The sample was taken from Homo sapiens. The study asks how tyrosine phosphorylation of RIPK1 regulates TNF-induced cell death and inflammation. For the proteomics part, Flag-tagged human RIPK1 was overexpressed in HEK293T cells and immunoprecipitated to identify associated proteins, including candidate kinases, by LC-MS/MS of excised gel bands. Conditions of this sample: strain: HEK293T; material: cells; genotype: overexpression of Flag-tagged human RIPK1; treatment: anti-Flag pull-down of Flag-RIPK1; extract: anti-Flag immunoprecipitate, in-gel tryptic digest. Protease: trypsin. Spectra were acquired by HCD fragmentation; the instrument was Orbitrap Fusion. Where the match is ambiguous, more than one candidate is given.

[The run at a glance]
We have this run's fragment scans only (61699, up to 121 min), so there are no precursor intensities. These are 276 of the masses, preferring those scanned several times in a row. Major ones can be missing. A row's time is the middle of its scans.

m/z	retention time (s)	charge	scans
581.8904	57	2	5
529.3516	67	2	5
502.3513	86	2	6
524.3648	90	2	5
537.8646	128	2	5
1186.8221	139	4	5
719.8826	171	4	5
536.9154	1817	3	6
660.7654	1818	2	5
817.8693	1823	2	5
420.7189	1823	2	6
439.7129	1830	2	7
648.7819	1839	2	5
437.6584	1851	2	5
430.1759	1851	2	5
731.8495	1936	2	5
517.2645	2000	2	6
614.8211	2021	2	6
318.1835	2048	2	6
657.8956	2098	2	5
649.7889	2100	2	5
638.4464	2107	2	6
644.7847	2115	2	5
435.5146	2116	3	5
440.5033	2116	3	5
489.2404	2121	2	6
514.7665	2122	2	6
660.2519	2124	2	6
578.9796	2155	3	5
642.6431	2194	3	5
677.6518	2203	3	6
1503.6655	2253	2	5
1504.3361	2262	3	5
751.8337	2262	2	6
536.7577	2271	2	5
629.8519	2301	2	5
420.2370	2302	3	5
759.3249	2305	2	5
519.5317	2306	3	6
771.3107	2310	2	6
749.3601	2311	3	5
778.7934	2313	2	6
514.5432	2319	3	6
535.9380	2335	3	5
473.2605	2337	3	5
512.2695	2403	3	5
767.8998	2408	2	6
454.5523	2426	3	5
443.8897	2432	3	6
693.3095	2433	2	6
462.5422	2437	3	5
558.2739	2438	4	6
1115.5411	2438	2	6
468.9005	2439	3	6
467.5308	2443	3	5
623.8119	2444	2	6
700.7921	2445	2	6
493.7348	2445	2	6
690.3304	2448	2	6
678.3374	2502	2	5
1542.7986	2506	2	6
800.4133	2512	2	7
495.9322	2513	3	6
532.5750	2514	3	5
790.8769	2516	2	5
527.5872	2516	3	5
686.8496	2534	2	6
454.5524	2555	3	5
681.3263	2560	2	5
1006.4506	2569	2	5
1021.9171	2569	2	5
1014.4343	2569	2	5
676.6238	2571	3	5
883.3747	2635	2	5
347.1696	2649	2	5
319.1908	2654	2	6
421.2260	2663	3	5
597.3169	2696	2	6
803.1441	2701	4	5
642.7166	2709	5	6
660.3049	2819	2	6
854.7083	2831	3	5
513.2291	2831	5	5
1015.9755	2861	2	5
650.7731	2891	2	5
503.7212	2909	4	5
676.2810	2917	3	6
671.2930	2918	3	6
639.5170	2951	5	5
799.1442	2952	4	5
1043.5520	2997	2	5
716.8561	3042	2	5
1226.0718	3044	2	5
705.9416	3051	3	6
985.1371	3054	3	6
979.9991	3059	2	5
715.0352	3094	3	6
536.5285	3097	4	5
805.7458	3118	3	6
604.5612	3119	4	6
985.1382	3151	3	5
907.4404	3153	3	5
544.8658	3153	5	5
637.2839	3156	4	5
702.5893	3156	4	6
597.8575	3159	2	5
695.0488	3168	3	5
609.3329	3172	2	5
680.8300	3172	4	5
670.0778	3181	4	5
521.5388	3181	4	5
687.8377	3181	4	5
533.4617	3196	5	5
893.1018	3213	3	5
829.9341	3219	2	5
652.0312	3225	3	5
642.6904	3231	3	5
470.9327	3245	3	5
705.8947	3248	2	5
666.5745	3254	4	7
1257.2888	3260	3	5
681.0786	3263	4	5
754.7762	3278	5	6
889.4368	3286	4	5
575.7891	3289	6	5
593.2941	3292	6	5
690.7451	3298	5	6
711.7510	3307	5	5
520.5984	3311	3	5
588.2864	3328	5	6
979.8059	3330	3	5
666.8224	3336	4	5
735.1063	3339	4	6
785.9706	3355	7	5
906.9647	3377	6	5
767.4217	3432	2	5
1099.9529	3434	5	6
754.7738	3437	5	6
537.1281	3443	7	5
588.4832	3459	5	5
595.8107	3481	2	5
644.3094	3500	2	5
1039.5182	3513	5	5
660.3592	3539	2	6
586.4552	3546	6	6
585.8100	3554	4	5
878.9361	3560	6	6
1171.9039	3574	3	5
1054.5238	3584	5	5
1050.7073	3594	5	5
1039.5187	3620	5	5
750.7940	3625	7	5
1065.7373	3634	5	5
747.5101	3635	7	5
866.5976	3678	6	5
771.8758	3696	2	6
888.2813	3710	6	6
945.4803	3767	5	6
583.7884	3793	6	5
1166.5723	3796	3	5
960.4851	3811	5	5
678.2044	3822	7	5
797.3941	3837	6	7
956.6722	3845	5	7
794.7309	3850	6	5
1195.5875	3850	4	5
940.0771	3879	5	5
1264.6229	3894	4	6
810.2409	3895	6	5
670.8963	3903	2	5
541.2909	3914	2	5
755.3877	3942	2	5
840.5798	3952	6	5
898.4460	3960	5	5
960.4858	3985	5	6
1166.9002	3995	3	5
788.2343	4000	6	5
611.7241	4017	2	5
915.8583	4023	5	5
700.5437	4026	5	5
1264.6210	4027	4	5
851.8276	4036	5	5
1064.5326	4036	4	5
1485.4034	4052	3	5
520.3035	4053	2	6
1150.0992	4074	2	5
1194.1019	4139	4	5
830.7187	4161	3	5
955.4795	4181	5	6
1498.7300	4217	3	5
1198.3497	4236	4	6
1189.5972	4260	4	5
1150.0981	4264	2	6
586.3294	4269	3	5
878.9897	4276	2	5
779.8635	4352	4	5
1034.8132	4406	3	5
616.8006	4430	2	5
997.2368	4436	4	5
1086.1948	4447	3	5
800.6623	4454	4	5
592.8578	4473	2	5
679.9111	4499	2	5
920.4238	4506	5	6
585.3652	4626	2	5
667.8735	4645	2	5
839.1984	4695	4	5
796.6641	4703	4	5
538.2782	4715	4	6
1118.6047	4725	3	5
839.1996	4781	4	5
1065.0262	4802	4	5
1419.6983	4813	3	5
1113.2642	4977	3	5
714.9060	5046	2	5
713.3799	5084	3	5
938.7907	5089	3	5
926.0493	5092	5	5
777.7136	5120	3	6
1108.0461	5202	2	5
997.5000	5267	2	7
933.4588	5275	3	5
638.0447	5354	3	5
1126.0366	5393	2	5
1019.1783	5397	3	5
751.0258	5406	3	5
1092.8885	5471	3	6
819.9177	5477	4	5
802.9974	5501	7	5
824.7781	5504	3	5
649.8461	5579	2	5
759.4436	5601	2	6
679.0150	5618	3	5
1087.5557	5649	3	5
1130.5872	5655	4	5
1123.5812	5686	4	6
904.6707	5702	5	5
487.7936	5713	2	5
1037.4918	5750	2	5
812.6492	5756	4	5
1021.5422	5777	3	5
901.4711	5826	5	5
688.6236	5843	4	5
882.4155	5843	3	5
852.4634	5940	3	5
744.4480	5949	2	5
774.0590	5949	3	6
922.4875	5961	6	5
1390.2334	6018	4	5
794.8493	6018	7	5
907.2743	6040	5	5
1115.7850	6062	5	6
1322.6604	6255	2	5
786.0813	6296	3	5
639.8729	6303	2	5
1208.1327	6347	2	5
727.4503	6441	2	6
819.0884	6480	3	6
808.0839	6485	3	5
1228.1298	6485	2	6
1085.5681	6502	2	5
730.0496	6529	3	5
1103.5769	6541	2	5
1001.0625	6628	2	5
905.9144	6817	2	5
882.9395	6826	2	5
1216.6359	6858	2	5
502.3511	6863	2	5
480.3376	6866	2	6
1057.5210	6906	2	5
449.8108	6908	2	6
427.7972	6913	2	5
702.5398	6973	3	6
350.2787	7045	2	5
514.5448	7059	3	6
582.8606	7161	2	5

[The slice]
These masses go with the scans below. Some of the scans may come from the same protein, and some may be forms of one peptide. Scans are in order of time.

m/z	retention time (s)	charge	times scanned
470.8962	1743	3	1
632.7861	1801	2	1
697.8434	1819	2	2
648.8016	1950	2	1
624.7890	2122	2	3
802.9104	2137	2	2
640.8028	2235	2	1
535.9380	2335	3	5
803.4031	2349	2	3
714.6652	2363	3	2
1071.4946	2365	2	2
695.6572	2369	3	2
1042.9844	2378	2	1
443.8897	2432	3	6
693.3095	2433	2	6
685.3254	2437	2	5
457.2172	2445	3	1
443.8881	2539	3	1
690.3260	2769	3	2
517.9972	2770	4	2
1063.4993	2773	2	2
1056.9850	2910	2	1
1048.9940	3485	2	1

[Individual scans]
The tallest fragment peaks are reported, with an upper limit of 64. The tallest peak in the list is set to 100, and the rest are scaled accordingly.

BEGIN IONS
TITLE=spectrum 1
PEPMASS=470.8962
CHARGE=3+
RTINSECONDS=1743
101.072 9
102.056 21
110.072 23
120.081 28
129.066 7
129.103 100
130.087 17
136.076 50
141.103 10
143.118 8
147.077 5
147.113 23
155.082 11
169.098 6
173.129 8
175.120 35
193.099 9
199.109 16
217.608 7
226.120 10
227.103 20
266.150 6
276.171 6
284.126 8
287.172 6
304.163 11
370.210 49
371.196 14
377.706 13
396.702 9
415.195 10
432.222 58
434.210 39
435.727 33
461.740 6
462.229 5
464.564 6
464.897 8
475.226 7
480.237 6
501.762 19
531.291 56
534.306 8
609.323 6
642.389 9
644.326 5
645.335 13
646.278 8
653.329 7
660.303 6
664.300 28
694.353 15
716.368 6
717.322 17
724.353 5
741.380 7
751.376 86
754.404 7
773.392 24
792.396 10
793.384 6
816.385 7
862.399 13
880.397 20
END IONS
First choice: KSAM(ox)PEGYVQER, probability 0.99
Ions assigned: 175.120 [y1] | 304.163 [y2] | 432.222 [y3] | 531.291 [y4] | 266.150 [y4++] | 694.353 [y5] | 751.376 [y6] | 287.172 [b3] | 434.210 [b4] | 217.608 [b4++] | 660.303 [b6] | 717.322 [b7] | 880.397 [b8] | 415.195 [y3-NH3] | 480.237 [y8-H2O++] | 199.109 [b2-NH3] | 370.210 [b4-CH4SO] | 653.329 [b7-CH4SO] | 464.897 [precursor-H2O+++] | 227.103 [internal PE] | 284.126 [internal PEG] | 101.072 [Imm-Q] | 102.056 [Imm-E] | 136.076 [Imm-Y]

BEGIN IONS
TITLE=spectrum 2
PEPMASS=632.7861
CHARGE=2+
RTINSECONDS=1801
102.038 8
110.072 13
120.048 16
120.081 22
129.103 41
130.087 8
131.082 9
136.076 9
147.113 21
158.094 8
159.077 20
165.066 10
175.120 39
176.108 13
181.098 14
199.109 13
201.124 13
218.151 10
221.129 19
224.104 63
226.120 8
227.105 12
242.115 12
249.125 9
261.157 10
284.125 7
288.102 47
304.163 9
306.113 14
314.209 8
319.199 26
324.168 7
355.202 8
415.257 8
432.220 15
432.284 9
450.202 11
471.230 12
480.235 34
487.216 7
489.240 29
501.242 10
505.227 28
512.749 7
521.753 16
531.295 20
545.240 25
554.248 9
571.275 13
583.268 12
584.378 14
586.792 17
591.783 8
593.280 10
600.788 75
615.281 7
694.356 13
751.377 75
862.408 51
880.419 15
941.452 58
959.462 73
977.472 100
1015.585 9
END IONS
Relative to scan 1, this peptide measures about 146.11 Da lighter. The peaks in common include scan 1's y1, y2, y3, y4, y5 and y6.
First choice: SAM(ox)PE(-h2o)GYVQER, probability 0.80; S(-h2o)AM(ox)PEGYVQER, probability 0.05; other, probability 0.15
Same sequence; the site is what is uncertain.
Ions assigned (top candidate): 175.120 [y1] | 304.163 [y2] | 432.220 [y3] | 531.295 [y4] | 694.356 [y5] | 751.377 [y6] | 862.408 [y7] | 959.462 [y8] | 480.235 [y8++] | 159.077 [b2] | 306.113 [b3] | 158.094 [y1-NH3] | 941.452 [y8-H2O] | 471.230 [y8-H2O++] | 545.240 [y9-NH3++] | 242.115 [b3-CH4SO] | 288.102 [b3-H2O] | 450.202 [b5-CH4SO] | 131.082 [a2] | 600.788 [precursor-CH4SO++] | 136.076 [Imm-Y]

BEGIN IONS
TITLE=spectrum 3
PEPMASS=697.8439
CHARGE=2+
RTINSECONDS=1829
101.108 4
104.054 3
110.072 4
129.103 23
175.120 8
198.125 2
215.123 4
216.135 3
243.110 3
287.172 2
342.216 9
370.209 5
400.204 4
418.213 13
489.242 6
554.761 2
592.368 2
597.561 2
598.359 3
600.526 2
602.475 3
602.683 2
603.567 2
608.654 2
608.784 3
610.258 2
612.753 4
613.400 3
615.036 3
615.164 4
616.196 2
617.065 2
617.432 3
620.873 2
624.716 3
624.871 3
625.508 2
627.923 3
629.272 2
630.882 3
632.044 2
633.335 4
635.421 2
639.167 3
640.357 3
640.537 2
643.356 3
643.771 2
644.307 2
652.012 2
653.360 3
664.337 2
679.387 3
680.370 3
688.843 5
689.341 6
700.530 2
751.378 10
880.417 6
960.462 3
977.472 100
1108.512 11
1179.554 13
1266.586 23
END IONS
Against scan 1, the neutral mass is about 15.99 Da lighter. The peaks in common include scan 1's b3, y1 and y6. Shifted by that mass: scan 1's b4 to 418.213, b6 to 644.307.
First choice: KSAMPEGYVQER, probability 0.99
Ions assigned: 175.120 [y1] | 751.378 [y6] | 880.417 [y7] | 977.472 [y8] | 489.242 [y8++] | 1108.512 [y9] | 554.761 [y9++] | 1179.554 [y10] | 1266.586 [y11] | 216.135 [b2] | 287.172 [b3] | 418.213 [b4] | 644.307 [b6] | 198.125 [b2-H2O] | 400.204 [b4-H2O] | 101.108 [a1] | 688.843 [precursor-H2O++] | 104.054 [Imm-M] | 689.341 [precursor-H2O++ M+1]

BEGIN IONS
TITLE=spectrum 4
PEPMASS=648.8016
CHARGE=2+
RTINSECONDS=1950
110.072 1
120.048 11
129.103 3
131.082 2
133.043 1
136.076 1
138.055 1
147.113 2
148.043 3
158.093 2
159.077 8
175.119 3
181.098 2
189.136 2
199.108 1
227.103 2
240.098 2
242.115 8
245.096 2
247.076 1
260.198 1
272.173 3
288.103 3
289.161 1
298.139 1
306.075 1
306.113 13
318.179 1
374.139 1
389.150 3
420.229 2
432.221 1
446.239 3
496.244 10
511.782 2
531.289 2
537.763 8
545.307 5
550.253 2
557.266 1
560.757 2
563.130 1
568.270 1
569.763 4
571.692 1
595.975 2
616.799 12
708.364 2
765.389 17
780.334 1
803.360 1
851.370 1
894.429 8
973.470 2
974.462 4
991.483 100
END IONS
First choice: SAM(ox)PEGYVQE(me)R, probability 0.85; other, probability 0.15
Ions assigned: 175.119 [y1] | 318.179 [y2] | 446.239 [y3] | 545.307 [y4] | 708.364 [y5] | 765.389 [y6] | 894.429 [y7] | 991.483 [y8] | 496.244 [y8++] | 569.763 [y9++] | 159.077 [b2] | 306.113 [b3] | 851.370 [b8] | 158.093 [y1-NH3] | 973.470 [y8-H2O] | 974.462 [y8-NH3] | 537.763 [y9-CH4SO++] | 560.757 [y9-H2O++] | 242.115 [b3-CH4SO] | 288.103 [b3-H2O] | 131.082 [a2] | 616.799 [precursor-CH4SO++] | 199.108 [internal PE-CO] | 227.103 [internal PE] | 245.096 [internal M(ox)P] | 374.139 [internal M(ox)PE] | 136.076 [Imm-Y]

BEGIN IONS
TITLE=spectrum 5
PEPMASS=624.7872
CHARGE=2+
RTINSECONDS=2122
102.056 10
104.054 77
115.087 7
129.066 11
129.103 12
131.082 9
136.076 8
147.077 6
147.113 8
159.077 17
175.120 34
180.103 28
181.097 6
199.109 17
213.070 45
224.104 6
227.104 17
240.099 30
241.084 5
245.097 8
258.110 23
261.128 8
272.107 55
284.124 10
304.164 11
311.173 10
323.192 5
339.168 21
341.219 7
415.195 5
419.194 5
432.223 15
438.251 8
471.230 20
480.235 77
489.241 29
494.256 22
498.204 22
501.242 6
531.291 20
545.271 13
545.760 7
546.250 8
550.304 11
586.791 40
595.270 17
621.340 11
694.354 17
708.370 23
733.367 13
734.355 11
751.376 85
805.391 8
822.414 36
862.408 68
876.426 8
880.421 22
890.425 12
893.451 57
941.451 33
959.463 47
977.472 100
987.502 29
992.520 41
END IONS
First choice: unknown

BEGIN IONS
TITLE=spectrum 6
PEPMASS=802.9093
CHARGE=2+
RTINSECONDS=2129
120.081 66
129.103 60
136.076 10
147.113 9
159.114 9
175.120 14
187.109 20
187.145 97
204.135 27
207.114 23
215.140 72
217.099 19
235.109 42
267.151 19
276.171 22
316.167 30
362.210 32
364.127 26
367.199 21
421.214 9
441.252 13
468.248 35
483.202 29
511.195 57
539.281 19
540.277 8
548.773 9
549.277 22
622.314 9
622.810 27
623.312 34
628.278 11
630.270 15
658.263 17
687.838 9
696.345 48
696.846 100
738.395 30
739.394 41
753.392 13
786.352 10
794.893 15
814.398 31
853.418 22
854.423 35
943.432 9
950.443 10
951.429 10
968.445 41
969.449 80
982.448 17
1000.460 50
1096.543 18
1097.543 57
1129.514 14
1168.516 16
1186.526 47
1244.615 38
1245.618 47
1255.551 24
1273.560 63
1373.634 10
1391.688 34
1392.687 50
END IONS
First choice: TIFFKDDGNYKTR, probability 0.99
Ions assigned: 175.120 [y1] | 276.171 [y2] | 738.395 [y6] | 853.418 [y7] | 968.445 [y8] | 1096.543 [y9] | 548.773 [y9++] | 622.314 [y10++] | 215.140 [b2] | 362.210 [b3] | 950.443 [y8-H2O] | 951.429 [y8-NH3] | 1373.634 [y11-NH3] | 187.145 [a2] | 120.081 [Imm-F] | 136.076 [Imm-Y]

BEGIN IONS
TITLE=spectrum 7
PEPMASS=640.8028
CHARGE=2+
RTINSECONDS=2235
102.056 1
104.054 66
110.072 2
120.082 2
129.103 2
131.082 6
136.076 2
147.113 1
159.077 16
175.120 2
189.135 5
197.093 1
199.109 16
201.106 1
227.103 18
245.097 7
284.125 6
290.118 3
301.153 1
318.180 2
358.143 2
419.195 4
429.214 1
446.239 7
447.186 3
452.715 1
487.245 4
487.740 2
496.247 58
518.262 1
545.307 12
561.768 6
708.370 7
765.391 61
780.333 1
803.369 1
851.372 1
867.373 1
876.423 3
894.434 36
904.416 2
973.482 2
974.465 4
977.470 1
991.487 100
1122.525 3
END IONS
Compared with scan 4, this peptide measures about 16.00 Da lighter. Shared peaks include that scan's y2, y3, y4, y5, y6, y7, y8 and y8++. Moved by the same mass, divided by the ion's charge: scan 4's b3 to 290.118, y9++ to 561.768.
First choice: SAMPEGYVQE(me)R, probability 0.70; SAMPEGYVQER(me), probability 0.20
Same sequence; the site is what is uncertain.
Ions assigned (top candidate): 175.120 [y1] | 318.180 [y2] | 446.239 [y3] | 545.307 [y4] | 708.370 [y5] | 765.391 [y6] | 894.434 [y7] | 991.487 [y8] | 496.247 [y8++] | 1122.525 [y9] | 561.768 [y9++] | 159.077 [b2] | 290.118 [b3] | 301.153 [y2-NH3] | 429.214 [y3-NH3] | 876.423 [y7-H2O] | 973.482 [y8-H2O] | 974.465 [y8-NH3] | 487.245 [y8-H2O++] | 131.082 [a2] | 199.109 [internal PE-CO] | 227.103 [internal PE] | 284.125 [internal PEG] | 358.143 [internal MPE] | 447.186 [internal PEGY] | 102.056 [Imm-E] | 104.054 [Imm-M] | 136.076 [Imm-Y]

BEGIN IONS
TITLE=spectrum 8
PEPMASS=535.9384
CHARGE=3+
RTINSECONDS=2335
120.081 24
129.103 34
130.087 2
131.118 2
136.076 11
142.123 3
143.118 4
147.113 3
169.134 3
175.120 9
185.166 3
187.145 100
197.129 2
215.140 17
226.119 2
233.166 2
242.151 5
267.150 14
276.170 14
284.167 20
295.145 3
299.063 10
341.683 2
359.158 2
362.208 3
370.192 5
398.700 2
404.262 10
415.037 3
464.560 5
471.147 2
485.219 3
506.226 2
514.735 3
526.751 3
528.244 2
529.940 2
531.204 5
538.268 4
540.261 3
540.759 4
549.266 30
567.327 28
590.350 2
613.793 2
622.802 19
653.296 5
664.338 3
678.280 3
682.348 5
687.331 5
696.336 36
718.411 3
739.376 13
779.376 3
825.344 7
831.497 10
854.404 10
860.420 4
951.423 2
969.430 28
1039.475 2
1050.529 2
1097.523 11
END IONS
Relative to scan 6, the neutral mass is about 0.99 Da heavier. Recurring here: scan 6's b2, b3, y1 and y2. Moved by the same mass, divided by the ion's charge: that scan's y6 to 739.376, y7 to 854.404, y8 to 969.430, y9 to 1097.523, y9++ to 549.266.
First choice: TIFFKDDGN(deam)YKTR, probability 0.99
Ions assigned: 175.120 [y1] | 276.170 [y2] | 404.262 [y3] | 567.327 [y4] | 284.167 [y4++] | 682.348 [y5] | 341.683 [y5++] | 739.376 [y6] | 370.192 [y6++] | 854.404 [y7] | 969.430 [y8] | 485.219 [y8++] | 1097.523 [y9] | 549.266 [y9++] | 622.802 [y10++] | 696.336 [y11++] | 464.560 [y11+++] | 215.140 [b2] | 362.208 [b3] | 1039.475 [b9] | 664.338 [y5-H2O] | 951.423 [y8-H2O] | 540.261 [y9-H2O++] | 540.759 [y9-NH3++] | 613.793 [y10-H2O++] | 687.331 [y11-H2O++] | 197.129 [b2-H2O] | 187.145 [a2] | 267.150 [internal FF-CO] | 295.145 [internal FF] | 359.158 [internal KDD] | 506.226 [internal FKDD] | 538.268 [internal FFKD] | 120.081 [Imm-F] | 136.076 [Imm-Y]

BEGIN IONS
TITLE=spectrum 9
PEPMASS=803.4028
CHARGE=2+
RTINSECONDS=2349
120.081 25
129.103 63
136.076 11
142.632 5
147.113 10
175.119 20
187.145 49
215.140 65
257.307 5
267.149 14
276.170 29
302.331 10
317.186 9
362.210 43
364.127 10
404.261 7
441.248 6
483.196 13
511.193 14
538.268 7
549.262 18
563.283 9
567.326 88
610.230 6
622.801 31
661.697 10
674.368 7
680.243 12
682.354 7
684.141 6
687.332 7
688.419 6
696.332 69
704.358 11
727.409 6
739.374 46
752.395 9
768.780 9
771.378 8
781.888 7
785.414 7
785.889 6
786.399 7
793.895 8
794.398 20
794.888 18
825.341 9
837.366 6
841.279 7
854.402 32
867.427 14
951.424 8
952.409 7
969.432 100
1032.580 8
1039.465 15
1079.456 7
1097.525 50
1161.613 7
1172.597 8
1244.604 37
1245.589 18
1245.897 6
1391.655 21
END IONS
Same neutral mass as scan 8, at another charge and at about the same time. Recurring here: scan 8's y5, y6, y7, y8, y9, y9++, y10++ and y11++.
First choice: TIFFKDDGN(deam)YKTR, probability 0.99
Ions assigned: 175.119 [y1] | 276.170 [y2] | 404.261 [y3] | 567.326 [y4] | 682.354 [y5] | 739.374 [y6] | 854.402 [y7] | 969.432 [y8] | 1097.525 [y9] | 549.262 [y9++] | 1244.604 [y10] | 622.801 [y10++] | 1391.655 [y11] | 696.332 [y11++] | 215.140 [b2] | 362.210 [b3] | 752.395 [b6] | 867.427 [b7] | 1039.465 [b9] | 837.366 [y7-NH3] | 951.424 [y8-H2O] | 952.409 [y8-NH3] | 687.332 [y11-H2O++] | 187.145 [a2] | 794.398 [precursor-H2O++] | 794.888 [precursor-NH3++] | 538.268 [internal FFKD] | 120.081 [Imm-F] | 136.076 [Imm-Y]

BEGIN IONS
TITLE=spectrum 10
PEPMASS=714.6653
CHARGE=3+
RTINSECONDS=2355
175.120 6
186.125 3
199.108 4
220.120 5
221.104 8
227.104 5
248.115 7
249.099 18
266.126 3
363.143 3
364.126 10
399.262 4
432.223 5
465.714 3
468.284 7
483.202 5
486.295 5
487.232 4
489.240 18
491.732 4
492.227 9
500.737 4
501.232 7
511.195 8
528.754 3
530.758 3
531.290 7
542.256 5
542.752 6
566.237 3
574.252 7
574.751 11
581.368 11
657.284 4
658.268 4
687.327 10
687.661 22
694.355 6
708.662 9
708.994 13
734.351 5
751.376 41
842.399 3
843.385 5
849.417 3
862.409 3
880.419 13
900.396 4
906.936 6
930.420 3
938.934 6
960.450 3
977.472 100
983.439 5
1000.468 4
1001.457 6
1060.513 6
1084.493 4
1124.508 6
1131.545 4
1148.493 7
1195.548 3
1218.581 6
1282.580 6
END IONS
Against scan 1, this peptide measures about 731.31 Da heavier. Recurring here: scan 1's y1, y3, y4, y5 and y6.
First choice: QHDFFK(cam)SAM(ox)PEGYVQER, probability 0.75; other, probability 0.25
Ions assigned: 175.120 [y1] | 432.223 [y3] | 531.290 [y4] | 694.355 [y5] | 751.376 [y6] | 880.419 [y7] | 977.472 [y8] | 489.240 [y8++] | 1124.508 [y9] | 1195.548 [y10] | 1282.580 [y11] | 734.351 [y12++] | 938.934 [y15++] | 266.126 [b2] | 862.409 [y7-H2O] | 960.450 [y8-NH3] | 1060.513 [y9-CH4SO] | 1131.545 [y10-CH4SO] | 1218.581 [y11-CH4SO] | 906.936 [y15-CH4SO++] | 248.115 [b2-H2O] | 249.099 [b2-NH3] | 363.143 [b3-H2O] | 364.126 [b3-NH3] | 511.195 [b4-NH3] | 657.284 [b5-H2O] | 658.268 [b5-NH3] | 842.399 [b6-H2O] | 843.385 [b6-NH3] | 930.420 [b7-NH3] | 465.714 [b7-NH3++] | 1000.468 [b8-H2O] | 1001.457 [b8-NH3] | 500.737 [b8-H2O++] | 501.232 [b8-NH3++] | 1148.493 [b9-NH3] | 574.252 [b9-H2O++] | 574.751 [b9-NH3++] | 708.662 [precursor-H2O+++] | 708.994 [precursor-NH3+++] | 199.108 [internal PE-CO] | 227.104 [internal PE]

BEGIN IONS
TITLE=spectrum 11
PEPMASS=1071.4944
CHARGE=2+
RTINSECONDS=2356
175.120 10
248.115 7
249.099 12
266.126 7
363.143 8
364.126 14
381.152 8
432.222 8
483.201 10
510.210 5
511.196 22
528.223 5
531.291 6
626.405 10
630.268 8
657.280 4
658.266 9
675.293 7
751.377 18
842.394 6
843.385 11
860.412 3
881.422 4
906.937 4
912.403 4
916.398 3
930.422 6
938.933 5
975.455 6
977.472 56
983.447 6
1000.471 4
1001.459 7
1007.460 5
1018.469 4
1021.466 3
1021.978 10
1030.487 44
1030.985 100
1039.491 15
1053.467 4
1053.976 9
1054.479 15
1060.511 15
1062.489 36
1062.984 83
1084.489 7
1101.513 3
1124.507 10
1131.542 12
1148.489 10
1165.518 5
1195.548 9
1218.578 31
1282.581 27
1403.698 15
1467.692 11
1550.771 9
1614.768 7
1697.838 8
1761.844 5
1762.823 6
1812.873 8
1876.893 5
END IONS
Compared with scan 1, the neutral mass is about 731.31 Da heavier. The peaks in common include scan 1's y1, y3, y4 and y6. Moved by the same mass: scan 1's b3 to 1018.469 (b8 here), b4 to 1165.518 (b9 here).
First choice: QHDFFK(cam)SAM(ox)PEGYVQER, probability 0.90
Ions assigned: 175.120 [y1] | 432.222 [y3] | 531.291 [y4] | 751.377 [y6] | 977.472 [y8] | 1124.507 [y9] | 1195.548 [y10] | 1282.581 [y11] | 1467.692 [y12] | 1614.768 [y13] | 1761.844 [y14] | 881.422 [y14++] | 938.933 [y15++] | 1007.460 [y16++] | 266.126 [b2] | 381.152 [b3] | 528.223 [b4] | 675.293 [b5] | 860.412 [b6] | 1018.469 [b8] | 1165.518 [b9] | 1060.511 [y9-CH4SO] | 1131.542 [y10-CH4SO] | 1218.578 [y11-CH4SO] | 1403.698 [y12-CH4SO] | 1550.771 [y13-CH4SO] | 1697.838 [y14-CH4SO] | 1812.873 [y15-CH4SO] | 906.937 [y15-CH4SO++] | 248.115 [b2-H2O] | 249.099 [b2-NH3] | 363.143 [b3-H2O] | 364.126 [b3-NH3] | 510.210 [b4-H2O] | 511.196 [b4-NH3] | 657.280 [b5-H2O] | 658.266 [b5-NH3] | 842.394 [b6-H2O] | 843.385 [b6-NH3] | 930.422 [b7-NH3] | 1000.471 [b8-H2O] | 1001.459 [b8-NH3] | 1101.513 [b9-CH4SO] | 1148.489 [b9-NH3] | 1039.491 [precursor-CH4SO++] | 1062.489 [precursor-H2O++] | 1062.984 [precursor-NH3++]

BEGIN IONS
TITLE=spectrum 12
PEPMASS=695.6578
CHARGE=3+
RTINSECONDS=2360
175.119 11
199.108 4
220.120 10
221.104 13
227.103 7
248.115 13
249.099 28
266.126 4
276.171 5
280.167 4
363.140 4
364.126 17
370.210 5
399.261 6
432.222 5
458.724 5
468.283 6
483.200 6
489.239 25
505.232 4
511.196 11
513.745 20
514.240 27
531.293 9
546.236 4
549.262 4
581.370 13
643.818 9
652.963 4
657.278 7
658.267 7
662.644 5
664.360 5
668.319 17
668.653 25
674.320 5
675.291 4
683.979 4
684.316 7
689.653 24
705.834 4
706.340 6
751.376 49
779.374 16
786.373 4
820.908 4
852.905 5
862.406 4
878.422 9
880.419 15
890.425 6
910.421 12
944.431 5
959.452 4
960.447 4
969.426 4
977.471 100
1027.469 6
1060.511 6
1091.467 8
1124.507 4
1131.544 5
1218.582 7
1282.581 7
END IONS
Compared with scan 11, this peptide measures about 57.02 Da lighter. The peaks in common include that scan's b5, y1, y3, y4, y6, y8, y9 and y11. Moved by the same mass, divided by the ion's charge: scan 11's y14++ to 852.905, y15++ to 910.421.
First choice: QHDFFKSAM(ox)PEGYVQER, probability 0.99
Ions assigned: 175.119 [y1] | 432.222 [y3] | 531.293 [y4] | 751.376 [y6] | 880.419 [y7] | 977.471 [y8] | 489.239 [y8++] | 1124.507 [y9] | 1282.581 [y11] | 705.834 [y12++] | 779.374 [y13++] | 852.905 [y14++] | 910.421 [y15++] | 266.126 [b2] | 675.291 [b5] | 890.425 [b7] | 862.406 [y7-H2O] | 960.447 [y8-NH3] | 1060.511 [y9-CH4SO] | 1131.544 [y10-CH4SO] | 1218.582 [y11-CH4SO] | 820.908 [y14-CH4SO++] | 878.422 [y15-CH4SO++] | 248.115 [b2-H2O] | 249.099 [b2-NH3] | 363.140 [b3-H2O] | 364.126 [b3-NH3] | 511.196 [b4-NH3] | 657.278 [b5-H2O] | 658.267 [b5-NH3] | 944.431 [b8-NH3] | 1091.467 [b9-NH3] | 546.236 [b9-NH3++] | 674.320 [precursor-CH4SO+++] | 689.653 [precursor-H2O+++] | 199.108 [internal PE-CO] | 227.103 [internal PE] | 276.171 [internal FK] | 706.340 [y12++ M+1]

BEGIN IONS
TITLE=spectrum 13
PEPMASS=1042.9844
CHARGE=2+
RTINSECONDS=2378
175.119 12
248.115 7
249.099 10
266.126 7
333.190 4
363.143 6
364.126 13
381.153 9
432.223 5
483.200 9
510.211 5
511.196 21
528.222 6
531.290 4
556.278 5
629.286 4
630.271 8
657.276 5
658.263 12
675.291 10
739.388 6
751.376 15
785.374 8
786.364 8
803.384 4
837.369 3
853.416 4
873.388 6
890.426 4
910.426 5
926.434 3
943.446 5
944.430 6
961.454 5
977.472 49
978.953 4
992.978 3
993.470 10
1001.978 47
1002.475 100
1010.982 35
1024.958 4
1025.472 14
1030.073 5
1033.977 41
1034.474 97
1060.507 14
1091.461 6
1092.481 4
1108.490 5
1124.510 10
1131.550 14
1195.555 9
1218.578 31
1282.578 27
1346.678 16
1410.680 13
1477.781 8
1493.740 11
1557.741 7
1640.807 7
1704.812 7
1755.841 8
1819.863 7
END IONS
Same neutral mass as scan 12, in a different charge state and at about the same time. Recurring here: scan 12's y1, y3, y4, y6, y8, y9, y11 and y15++.
First choice: QHDFFKSAM(ox)PEGYVQER, probability 0.99
Ions assigned: 175.119 [y1] | 432.223 [y3] | 531.290 [y4] | 751.376 [y6] | 977.472 [y8] | 1124.510 [y9] | 1195.555 [y10] | 1282.578 [y11] | 1410.680 [y12] | 1557.741 [y13] | 1704.812 [y14] | 910.426 [y15++] | 978.953 [y16++] | 266.126 [b2] | 381.153 [b3] | 528.222 [b4] | 675.291 [b5] | 803.384 [b6] | 890.426 [b7] | 961.454 [b8] | 1108.490 [b9] | 1060.507 [y9-CH4SO] | 1131.550 [y10-CH4SO] | 1218.578 [y11-CH4SO] | 1346.678 [y12-CH4SO] | 1493.740 [y13-CH4SO] | 1640.807 [y14-CH4SO] | 1755.841 [y15-CH4SO] | 248.115 [b2-H2O] | 249.099 [b2-NH3] | 363.143 [b3-H2O] | 364.126 [b3-NH3] | 510.211 [b4-H2O] | 511.196 [b4-NH3] | 657.276 [b5-H2O] | 658.263 [b5-NH3] | 785.374 [b6-H2O] | 786.364 [b6-NH3] | 873.388 [b7-NH3] | 943.446 [b8-H2O] | 944.430 [b8-NH3] | 1091.461 [b9-NH3] | 1010.982 [precursor-CH4SO++] | 1033.977 [precursor-H2O++] | 1034.474 [precursor-NH3++]

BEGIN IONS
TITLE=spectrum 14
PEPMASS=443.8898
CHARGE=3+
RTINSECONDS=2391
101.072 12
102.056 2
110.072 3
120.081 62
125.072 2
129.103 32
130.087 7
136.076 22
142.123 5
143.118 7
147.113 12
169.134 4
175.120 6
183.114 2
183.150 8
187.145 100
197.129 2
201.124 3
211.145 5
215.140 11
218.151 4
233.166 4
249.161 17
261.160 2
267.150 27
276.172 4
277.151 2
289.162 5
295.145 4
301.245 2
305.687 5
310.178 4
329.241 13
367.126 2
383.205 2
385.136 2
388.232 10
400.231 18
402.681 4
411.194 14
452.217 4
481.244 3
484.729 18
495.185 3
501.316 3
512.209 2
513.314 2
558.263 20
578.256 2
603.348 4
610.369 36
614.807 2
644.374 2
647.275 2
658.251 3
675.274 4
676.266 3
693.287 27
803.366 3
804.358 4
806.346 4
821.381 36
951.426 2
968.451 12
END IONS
Compared with scan 6, the neutral mass is about 275.16 Da lighter. Shared peaks include that scan's b2. Moved by the same mass, divided by the ion's charge: scan 6's y7 to 578.256 (y5 here), y8 to 693.287 (y6 here), y9 to 821.381 (y7 here), y9++ to 411.194 (y7++ here), y10++ to 484.729 (y8++ here).
First choice: TIFFKDD(-h2o)GNYK, probability 0.65; TIFFKD(-h2o)DGNYK, probability 0.25
Same sequence; the site is what is uncertain.
Ions assigned (top candidate): 147.113 [y1] | 310.178 [y2] | 481.244 [y4] | 578.256 [y5] | 693.287 [y6] | 821.381 [y7] | 411.194 [y7++] | 968.451 [y8] | 484.729 [y8++] | 558.263 [y9++] | 614.807 [y10++] | 215.140 [b2] | 129.103 [y1-H2O] | 130.087 [y1-NH3] | 675.274 [y6-H2O] | 676.266 [y6-NH3] | 803.366 [y7-H2O] | 804.358 [y7-NH3] | 402.681 [y7-NH3++] | 951.426 [y8-NH3] | 197.129 [b2-H2O] | 187.145 [a2] | 233.166 [internal IF-CO] | 261.160 [internal IF] | 267.150 [internal FF-CO] | 276.172 [internal FK] | 295.145 [internal FF] | 120.081 [Imm-F] | 136.076 [Imm-Y]

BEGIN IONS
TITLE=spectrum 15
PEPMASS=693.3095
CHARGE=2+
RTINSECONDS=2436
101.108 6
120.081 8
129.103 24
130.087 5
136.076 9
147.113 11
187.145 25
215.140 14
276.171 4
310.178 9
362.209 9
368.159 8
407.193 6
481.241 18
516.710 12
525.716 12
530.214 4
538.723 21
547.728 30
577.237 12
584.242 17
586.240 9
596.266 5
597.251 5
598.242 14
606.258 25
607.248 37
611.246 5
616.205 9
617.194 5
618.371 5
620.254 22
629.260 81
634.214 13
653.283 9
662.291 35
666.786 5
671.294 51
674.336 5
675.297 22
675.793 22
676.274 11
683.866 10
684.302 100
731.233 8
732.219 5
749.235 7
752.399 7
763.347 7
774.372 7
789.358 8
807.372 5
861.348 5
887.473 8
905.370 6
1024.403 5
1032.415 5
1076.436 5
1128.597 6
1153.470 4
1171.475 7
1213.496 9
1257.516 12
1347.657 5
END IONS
Compared with scan 6, this peptide measures about 219.20 Da lighter. Shared peaks include scan 6's b2 and b3. Moved by the same mass: scan 6's y7 to 634.214 (y5 here), y8 to 749.235 (y6 here).
First choice: TIFFKDDGNYK with a calcium ion in place of two protons (+37.947 Da); the site is not settled, probability 0.90
Ions assigned: 147.113 [y1] | 310.178 [y2] | 481.241 [y4] | 634.214 [y5] | 749.235 [y6] | 1024.403 [y8] | 1171.475 [y9] | 586.240 [y9++] | 215.140 [b2] | 362.209 [b3] | 752.399 [b6] | 905.370 [b7] | 1076.436 [b9] | 538.723 [b9++] | 620.254 [b10++] | 129.103 [y1-H2O] | 130.087 [y1-NH3] | 407.193 [y3-NH3] | 616.205 [y5-H2O] | 617.194 [y5-NH3] | 731.233 [y6-H2O] | 732.219 [y6-NH3] | 1153.470 [y9-H2O] | 577.237 [y9-H2O++] | 530.214 [b9-NH3++] | 611.246 [b10-H2O++] | 187.145 [a2] | 684.302 [precursor-H2O++] | 276.171 [internal FK] | 101.108 [Imm-K] | 120.081 [Imm-F] | 136.076 [Imm-Y]

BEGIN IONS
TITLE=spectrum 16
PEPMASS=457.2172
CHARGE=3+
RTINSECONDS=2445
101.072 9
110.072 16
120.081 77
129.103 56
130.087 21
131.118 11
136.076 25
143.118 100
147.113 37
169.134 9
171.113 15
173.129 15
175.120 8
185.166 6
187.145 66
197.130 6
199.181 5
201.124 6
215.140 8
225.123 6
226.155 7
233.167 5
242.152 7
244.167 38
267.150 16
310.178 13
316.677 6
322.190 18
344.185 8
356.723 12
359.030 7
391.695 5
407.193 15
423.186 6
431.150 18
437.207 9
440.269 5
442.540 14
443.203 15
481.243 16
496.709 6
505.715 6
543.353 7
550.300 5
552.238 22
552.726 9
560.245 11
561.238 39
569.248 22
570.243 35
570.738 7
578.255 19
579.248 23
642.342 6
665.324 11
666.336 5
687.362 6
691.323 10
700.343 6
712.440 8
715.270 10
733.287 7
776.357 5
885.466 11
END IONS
Against scan 15, the neutral mass is about 15.97 Da lighter. Shared peaks include that scan's b2, y1, y2 and y4. Shifted by that mass, divided by the ion's charge: that scan's y9++ to 578.255.
First choice: TIFFKDDGNYK plus a sodium ion in place of a proton (+21.982 Da), site not determined, probability 0.90
Ions assigned: 147.113 [y1] | 310.178 [y2] | 481.243 [y4] | 578.255 [y9++] | 215.140 [b2] | 129.103 [y1-H2O] | 130.087 [y1-NH3] | 407.193 [y3-NH3] | 579.248 [y5-NH3] | 715.270 [y6-H2O] | 197.130 [b2-H2O] | 187.145 [a2] | 120.081 [Imm-F] | 136.076 [Imm-Y]

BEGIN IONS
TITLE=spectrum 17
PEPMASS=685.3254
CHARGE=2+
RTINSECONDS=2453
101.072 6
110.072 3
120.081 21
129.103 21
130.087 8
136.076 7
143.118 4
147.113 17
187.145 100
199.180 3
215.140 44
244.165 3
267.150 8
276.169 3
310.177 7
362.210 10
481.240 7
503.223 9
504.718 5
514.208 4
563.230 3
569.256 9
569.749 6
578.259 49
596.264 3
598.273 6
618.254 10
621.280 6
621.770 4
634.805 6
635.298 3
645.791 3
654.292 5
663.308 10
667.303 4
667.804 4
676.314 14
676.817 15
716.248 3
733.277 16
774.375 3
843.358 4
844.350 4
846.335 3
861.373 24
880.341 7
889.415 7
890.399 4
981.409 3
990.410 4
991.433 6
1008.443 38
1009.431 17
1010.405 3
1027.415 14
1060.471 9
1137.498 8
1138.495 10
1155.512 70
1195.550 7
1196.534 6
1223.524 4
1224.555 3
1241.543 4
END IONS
Same neutral mass as scan 16, at another charge and at about the same time. A modification may sit on another residue here, which would move the fragments between the two sites. Shared peaks include that scan's b2, y1, y2, y4 and y9++.
First choice: TIFFKDDGNYK, carrying a sodium ion in place of a proton (+21.982 Da) at an undetermined site, probability 0.90
Ions assigned: 147.113 [y1] | 310.177 [y2] | 481.240 [y4] | 618.254 [y5] | 733.277 [y6] | 861.373 [y7] | 1008.443 [y8] | 504.718 [y8++] | 1155.512 [y9] | 578.259 [y9++] | 634.805 [y10++] | 215.140 [b2] | 362.210 [b3] | 889.415 [b7] | 1060.471 [b9] | 1223.524 [b10] | 129.103 [y1-H2O] | 130.087 [y1-NH3] | 716.248 [y6-NH3] | 843.358 [y7-H2O] | 844.350 [y7-NH3] | 1137.498 [y9-H2O] | 1138.495 [y9-NH3] | 569.256 [y9-H2O++] | 569.749 [y9-NH3++] | 187.145 [a2] | 1195.550 [a10] | 676.314 [precursor-H2O++] | 676.817 [precursor-NH3++] | 276.169 [internal FK] | 120.081 [Imm-F] | 136.076 [Imm-Y]

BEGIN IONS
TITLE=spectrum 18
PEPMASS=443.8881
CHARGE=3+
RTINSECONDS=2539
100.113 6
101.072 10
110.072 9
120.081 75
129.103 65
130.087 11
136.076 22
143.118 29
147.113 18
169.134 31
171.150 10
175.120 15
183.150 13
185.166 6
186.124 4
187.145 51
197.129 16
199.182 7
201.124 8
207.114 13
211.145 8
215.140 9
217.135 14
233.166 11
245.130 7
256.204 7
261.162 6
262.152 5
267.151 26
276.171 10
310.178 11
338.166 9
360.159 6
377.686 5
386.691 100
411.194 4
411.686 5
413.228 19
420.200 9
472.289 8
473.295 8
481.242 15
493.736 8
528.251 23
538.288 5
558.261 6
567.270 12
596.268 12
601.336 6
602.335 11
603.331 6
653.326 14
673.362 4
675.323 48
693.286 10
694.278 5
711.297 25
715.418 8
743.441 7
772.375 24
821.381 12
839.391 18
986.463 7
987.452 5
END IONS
Compared with scan 16, the neutral mass is about 39.99 Da lighter. Recurring here: that scan's y1, y2 and y4.
First choice: T(-h2o)IFFKDDGNYK, probability 0.85; other, probability 0.15
Ions assigned: 147.113 [y1] | 310.178 [y2] | 481.242 [y4] | 596.268 [y5] | 711.297 [y6] | 839.391 [y7] | 420.200 [y7++] | 986.463 [y8] | 493.736 [y8++] | 567.270 [y9++] | 197.129 [b2] | 129.103 [y1-H2O] | 130.087 [y1-NH3] | 693.286 [y6-H2O] | 821.381 [y7-H2O] | 411.194 [y7-H2O++] | 411.686 [y7-NH3++] | 558.261 [y9-H2O++] | 602.335 [b5-NH3] | 169.134 [a2] | 120.081 [Imm-F] | 136.076 [Imm-Y]

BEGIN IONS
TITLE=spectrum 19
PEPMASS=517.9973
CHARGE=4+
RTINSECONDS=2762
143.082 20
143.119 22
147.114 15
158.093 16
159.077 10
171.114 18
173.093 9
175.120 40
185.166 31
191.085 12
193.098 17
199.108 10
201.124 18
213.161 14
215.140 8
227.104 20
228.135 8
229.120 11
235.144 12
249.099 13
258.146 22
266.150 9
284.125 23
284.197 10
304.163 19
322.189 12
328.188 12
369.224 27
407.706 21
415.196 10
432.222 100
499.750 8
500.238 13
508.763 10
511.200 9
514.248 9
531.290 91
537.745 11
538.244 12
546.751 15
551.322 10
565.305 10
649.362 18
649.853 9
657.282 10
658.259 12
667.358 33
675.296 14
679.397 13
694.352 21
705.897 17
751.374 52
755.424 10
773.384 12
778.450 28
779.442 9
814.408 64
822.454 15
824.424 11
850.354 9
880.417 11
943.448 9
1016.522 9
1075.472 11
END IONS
Against scan 12, this peptide measures about 15.99 Da lighter. Recurring here: scan 12's b5, y1, y3, y4, y6 and y7.
First choice: QHDFFKSAMPEGYVQER, probability 0.99
Ions assigned: 175.120 [y1] | 304.163 [y2] | 432.222 [y3] | 531.290 [y4] | 266.150 [y4++] | 694.352 [y5] | 751.374 [y6] | 880.417 [y7] | 675.296 [b5] | 546.751 [b9++] | 158.093 [y1-NH3] | 415.196 [y3-NH3] | 249.099 [b2-NH3] | 511.200 [b4-NH3] | 657.282 [b5-H2O] | 658.259 [b5-NH3] | 943.448 [b8-H2O] | 1075.472 [b9-NH3] | 537.745 [b9-H2O++] | 538.244 [b9-NH3++] | 159.077 [internal SA] | 199.108 [internal PE-CO] | 227.104 [internal PE] | 228.135 [internal VQ] | 284.125 [internal PEG]

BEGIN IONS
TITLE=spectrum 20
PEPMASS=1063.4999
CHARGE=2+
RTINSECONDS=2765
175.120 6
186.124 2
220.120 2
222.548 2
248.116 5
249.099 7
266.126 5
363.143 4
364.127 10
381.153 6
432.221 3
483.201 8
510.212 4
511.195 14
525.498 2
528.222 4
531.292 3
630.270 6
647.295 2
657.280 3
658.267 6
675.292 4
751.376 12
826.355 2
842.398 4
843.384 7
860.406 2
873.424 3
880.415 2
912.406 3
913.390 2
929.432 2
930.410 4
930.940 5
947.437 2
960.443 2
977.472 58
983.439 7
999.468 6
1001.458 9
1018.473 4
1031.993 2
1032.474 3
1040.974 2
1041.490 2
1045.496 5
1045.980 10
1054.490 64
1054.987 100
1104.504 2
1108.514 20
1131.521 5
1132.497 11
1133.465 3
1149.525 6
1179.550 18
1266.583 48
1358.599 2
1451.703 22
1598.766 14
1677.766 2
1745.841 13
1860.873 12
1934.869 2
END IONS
Compared with scan 19, the neutral mass is about 57.03 Da heavier. Shared peaks include scan 19's b5, y1, y3, y4, y6 and y7.
First choice: QHDFFK(cam)SAMPEGYVQER, probability 0.90
Ions assigned: 175.120 [y1] | 432.221 [y3] | 531.292 [y4] | 751.376 [y6] | 880.415 [y7] | 977.472 [y8] | 1108.514 [y9] | 1179.550 [y10] | 1266.583 [y11] | 1451.703 [y12] | 1598.766 [y13] | 1745.841 [y14] | 873.424 [y14++] | 1860.873 [y15] | 930.940 [y15++] | 999.468 [y16++] | 266.126 [b2] | 381.153 [b3] | 528.222 [b4] | 675.292 [b5] | 860.406 [b6] | 947.437 [b7] | 1018.473 [b8] | 1149.525 [b9] | 960.443 [y8-NH3] | 248.116 [b2-H2O] | 249.099 [b2-NH3] | 363.143 [b3-H2O] | 364.127 [b3-NH3] | 510.212 [b4-H2O] | 511.195 [b4-NH3] | 657.280 [b5-H2O] | 658.267 [b5-NH3] | 842.398 [b6-H2O] | 843.384 [b6-NH3] | 929.432 [b7-H2O] | 930.410 [b7-NH3] | 1001.458 [b8-NH3] | 1131.521 [b9-H2O] | 1132.497 [b9-NH3] | 1358.599 [b11-NH3] | 647.295 [a5] | 1054.490 [precursor-H2O++] | 1054.987 [precursor-NH3++]

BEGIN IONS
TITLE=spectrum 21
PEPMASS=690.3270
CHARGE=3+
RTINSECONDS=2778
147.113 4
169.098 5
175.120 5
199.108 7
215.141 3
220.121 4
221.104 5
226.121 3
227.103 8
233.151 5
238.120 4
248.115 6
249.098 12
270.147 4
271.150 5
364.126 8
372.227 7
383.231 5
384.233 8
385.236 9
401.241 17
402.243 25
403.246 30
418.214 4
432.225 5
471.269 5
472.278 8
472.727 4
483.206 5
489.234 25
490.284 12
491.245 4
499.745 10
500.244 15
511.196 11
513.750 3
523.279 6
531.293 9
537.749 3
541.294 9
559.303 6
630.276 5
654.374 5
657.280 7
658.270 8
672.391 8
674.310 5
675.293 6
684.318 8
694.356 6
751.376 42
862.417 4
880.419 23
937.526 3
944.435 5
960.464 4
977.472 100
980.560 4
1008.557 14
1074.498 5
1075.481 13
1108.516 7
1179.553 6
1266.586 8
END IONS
The same neutral mass as scan 19, at another charge and at about the same time. The peaks in common include that scan's b5, y1, y3, y4, y5, y6 and y7.
First choice: QHDFFKSAMPEGYVQER, probability 0.99
Ions assigned: 175.120 [y1] | 432.225 [y3] | 531.293 [y4] | 694.356 [y5] | 751.376 [y6] | 880.419 [y7] | 977.472 [y8] | 1108.516 [y9] | 1179.553 [y10] | 1266.586 [y11] | 675.293 [b5] | 862.417 [y7-H2O] | 248.115 [b2-H2O] | 249.098 [b2-NH3] | 364.126 [b3-NH3] | 511.196 [b4-NH3] | 657.280 [b5-H2O] | 658.270 [b5-NH3] | 944.435 [b8-NH3] | 1074.498 [b9-H2O] | 1075.481 [b9-NH3] | 537.749 [b9-H2O++] | 684.318 [precursor-H2O+++] | 199.108 [internal PE-CO] | 227.103 [internal PE] | 418.214 [internal KSAM]

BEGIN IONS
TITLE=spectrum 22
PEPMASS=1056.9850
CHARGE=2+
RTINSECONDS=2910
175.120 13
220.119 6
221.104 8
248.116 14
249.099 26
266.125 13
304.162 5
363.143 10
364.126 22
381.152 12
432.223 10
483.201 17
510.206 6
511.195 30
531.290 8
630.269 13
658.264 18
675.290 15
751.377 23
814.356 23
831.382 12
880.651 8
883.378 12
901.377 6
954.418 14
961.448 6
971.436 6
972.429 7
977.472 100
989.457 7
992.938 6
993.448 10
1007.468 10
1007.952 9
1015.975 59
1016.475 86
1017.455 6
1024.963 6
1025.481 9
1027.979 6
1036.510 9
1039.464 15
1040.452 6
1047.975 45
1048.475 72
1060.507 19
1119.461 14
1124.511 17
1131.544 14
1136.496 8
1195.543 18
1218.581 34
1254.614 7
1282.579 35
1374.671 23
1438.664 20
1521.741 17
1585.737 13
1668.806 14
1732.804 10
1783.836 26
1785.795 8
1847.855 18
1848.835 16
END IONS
Compared with scan 13, the neutral mass is about 28.00 Da heavier. Recurring here: that scan's y1, y3, y4, y6, y8, y9, y10 and y11. Shifted by that mass: that scan's b6 to 831.382, b8 to 989.457, b9 to 1136.496, y12 to 1438.664, y13 to 1585.737.
First choice: QHDFFK(fo)SAM(ox)PEGYVQER, probability 0.90
Ions assigned: 175.120 [y1] | 304.162 [y2] | 432.223 [y3] | 531.290 [y4] | 751.377 [y6] | 977.472 [y8] | 1124.511 [y9] | 1195.543 [y10] | 1282.579 [y11] | 1438.664 [y12] | 1585.737 [y13] | 1732.804 [y14] | 266.125 [b2] | 381.152 [b3] | 675.290 [b5] | 831.382 [b6] | 989.457 [b8] | 1136.496 [b9] | 1060.507 [y9-CH4SO] | 1131.544 [y10-CH4SO] | 1218.581 [y11-CH4SO] | 1374.671 [y12-CH4SO] | 1521.741 [y13-CH4SO] | 1668.806 [y14-CH4SO] | 1783.836 [y15-CH4SO] | 248.116 [b2-H2O] | 249.099 [b2-NH3] | 363.143 [b3-H2O] | 364.126 [b3-NH3] | 510.206 [b4-H2O] | 511.195 [b4-NH3] | 658.264 [b5-NH3] | 814.356 [b6-NH3] | 971.436 [b8-H2O] | 972.429 [b8-NH3] | 1119.461 [b9-NH3] | 1047.975 [precursor-H2O++] | 1048.475 [precursor-NH3++]

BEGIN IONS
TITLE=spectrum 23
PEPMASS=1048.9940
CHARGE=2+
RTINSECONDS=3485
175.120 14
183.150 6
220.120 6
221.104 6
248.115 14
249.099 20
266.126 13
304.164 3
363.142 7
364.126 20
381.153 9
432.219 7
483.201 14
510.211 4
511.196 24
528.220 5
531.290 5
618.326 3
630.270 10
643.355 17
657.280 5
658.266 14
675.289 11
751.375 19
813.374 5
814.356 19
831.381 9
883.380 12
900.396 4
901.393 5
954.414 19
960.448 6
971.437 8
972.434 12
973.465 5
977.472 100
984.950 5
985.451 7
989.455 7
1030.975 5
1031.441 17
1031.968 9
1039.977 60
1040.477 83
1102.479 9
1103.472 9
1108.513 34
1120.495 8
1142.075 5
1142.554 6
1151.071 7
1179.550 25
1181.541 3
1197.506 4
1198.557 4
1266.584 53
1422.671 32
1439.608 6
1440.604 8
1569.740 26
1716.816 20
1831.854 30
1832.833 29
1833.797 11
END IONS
Against scan 22, this peptide measures about 15.98 Da lighter. Recurring here: that scan's b6, b8, y1, y2, y3, y4, y6 and y8. Moved by the same mass: that scan's b9 to 1120.495, y9 to 1108.513, y10 to 1179.550, y11 to 1266.584, y12 to 1422.671.
First choice: QHDFFK(fo)SAMPEGYVQER, probability 0.90
Ions assigned: 175.120 [y1] | 304.164 [y2] | 432.219 [y3] | 531.290 [y4] | 751.375 [y6] | 977.472 [y8] | 1108.513 [y9] | 1179.550 [y10] | 1266.584 [y11] | 1422.671 [y12] | 1569.740 [y13] | 1716.816 [y14] | 1831.854 [y15] | 984.950 [y16++] | 266.126 [b2] | 381.153 [b3] | 528.220 [b4] | 675.289 [b5] | 831.381 [b6] | 989.455 [b8] | 1120.495 [b9] | 960.448 [y8-NH3] | 248.115 [b2-H2O] | 249.099 [b2-NH3] | 363.142 [b3-H2O] | 364.126 [b3-NH3] | 510.211 [b4-H2O] | 511.196 [b4-NH3] | 657.280 [b5-H2O] | 658.266 [b5-NH3] | 813.374 [b6-H2O] | 814.356 [b6-NH3] | 900.396 [b7-H2O] | 901.393 [b7-NH3] | 971.437 [b8-H2O] | 972.434 [b8-NH3] | 1102.479 [b9-H2O] | 1103.472 [b9-NH3] | 1039.977 [precursor-H2O++] | 1040.477 [precursor-NH3++] | 985.451 [y16++ M+1]

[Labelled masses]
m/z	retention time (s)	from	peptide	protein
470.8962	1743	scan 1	KSAM(ox)PEGYVQER	GFP
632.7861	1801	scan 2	SAM(ox)PE(-h2o)GYVQER (site uncertain)	GFP
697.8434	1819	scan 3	KSAMPEGYVQER	GFP
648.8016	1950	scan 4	SAM(ox)PEGYVQE(me)R	GFP
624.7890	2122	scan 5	unknown	-
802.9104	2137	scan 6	TIFFKDDGNYKTR	GFP
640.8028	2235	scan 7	SAMPEGYVQE(me)R (site uncertain)	GFP
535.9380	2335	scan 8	TIFFKDDGN(deam)YKTR	GFP
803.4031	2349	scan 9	TIFFKDDGN(deam)YKTR	GFP
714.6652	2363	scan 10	QHDFFK(cam)SAM(ox)PEGYVQER (uncertain)	GFP, if the peptide is right
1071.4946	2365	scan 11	QHDFFK(cam)SAM(ox)PEGYVQER	GFP
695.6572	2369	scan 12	QHDFFKSAM(ox)PEGYVQER	GFP
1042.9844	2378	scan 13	QHDFFKSAM(ox)PEGYVQER	GFP
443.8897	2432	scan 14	TIFFKDD(-h2o)GNYK (site uncertain)	GFP
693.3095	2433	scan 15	TIFFKDDGNYK and a calcium ion in place of two protons (+37.947 Da), position not fixed by the fragments	GFP
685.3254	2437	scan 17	TIFFKDDGNYK and a sodium ion in place of a proton (+21.982 Da), position not fixed by the fragments	GFP
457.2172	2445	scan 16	TIFFKDDGNYK and a sodium ion in place of a proton (+21.982 Da), position not fixed by the fragments	GFP
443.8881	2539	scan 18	T(-h2o)IFFKDDGNYK	GFP
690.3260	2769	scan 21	QHDFFKSAMPEGYVQER	GFP
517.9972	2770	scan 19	QHDFFKSAMPEGYVQER	GFP
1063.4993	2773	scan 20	QHDFFK(cam)SAMPEGYVQER	GFP
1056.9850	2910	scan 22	QHDFFK(fo)SAM(ox)PEGYVQER	GFP
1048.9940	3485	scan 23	QHDFFK(fo)SAMPEGYVQER	GFP

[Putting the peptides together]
- Scans 1, 2, 3, 4, 6, 7, 8, 9, 11, 12, 13, 14, 15, 16, 17, 18, 19, 20, 21, 22 and 23: 5 peptides of Green fluorescent protein (GFP, P42212, Aequorea victoria). These scans cover residues 80-109 of its 238 residues. Scan 10 may belong here too.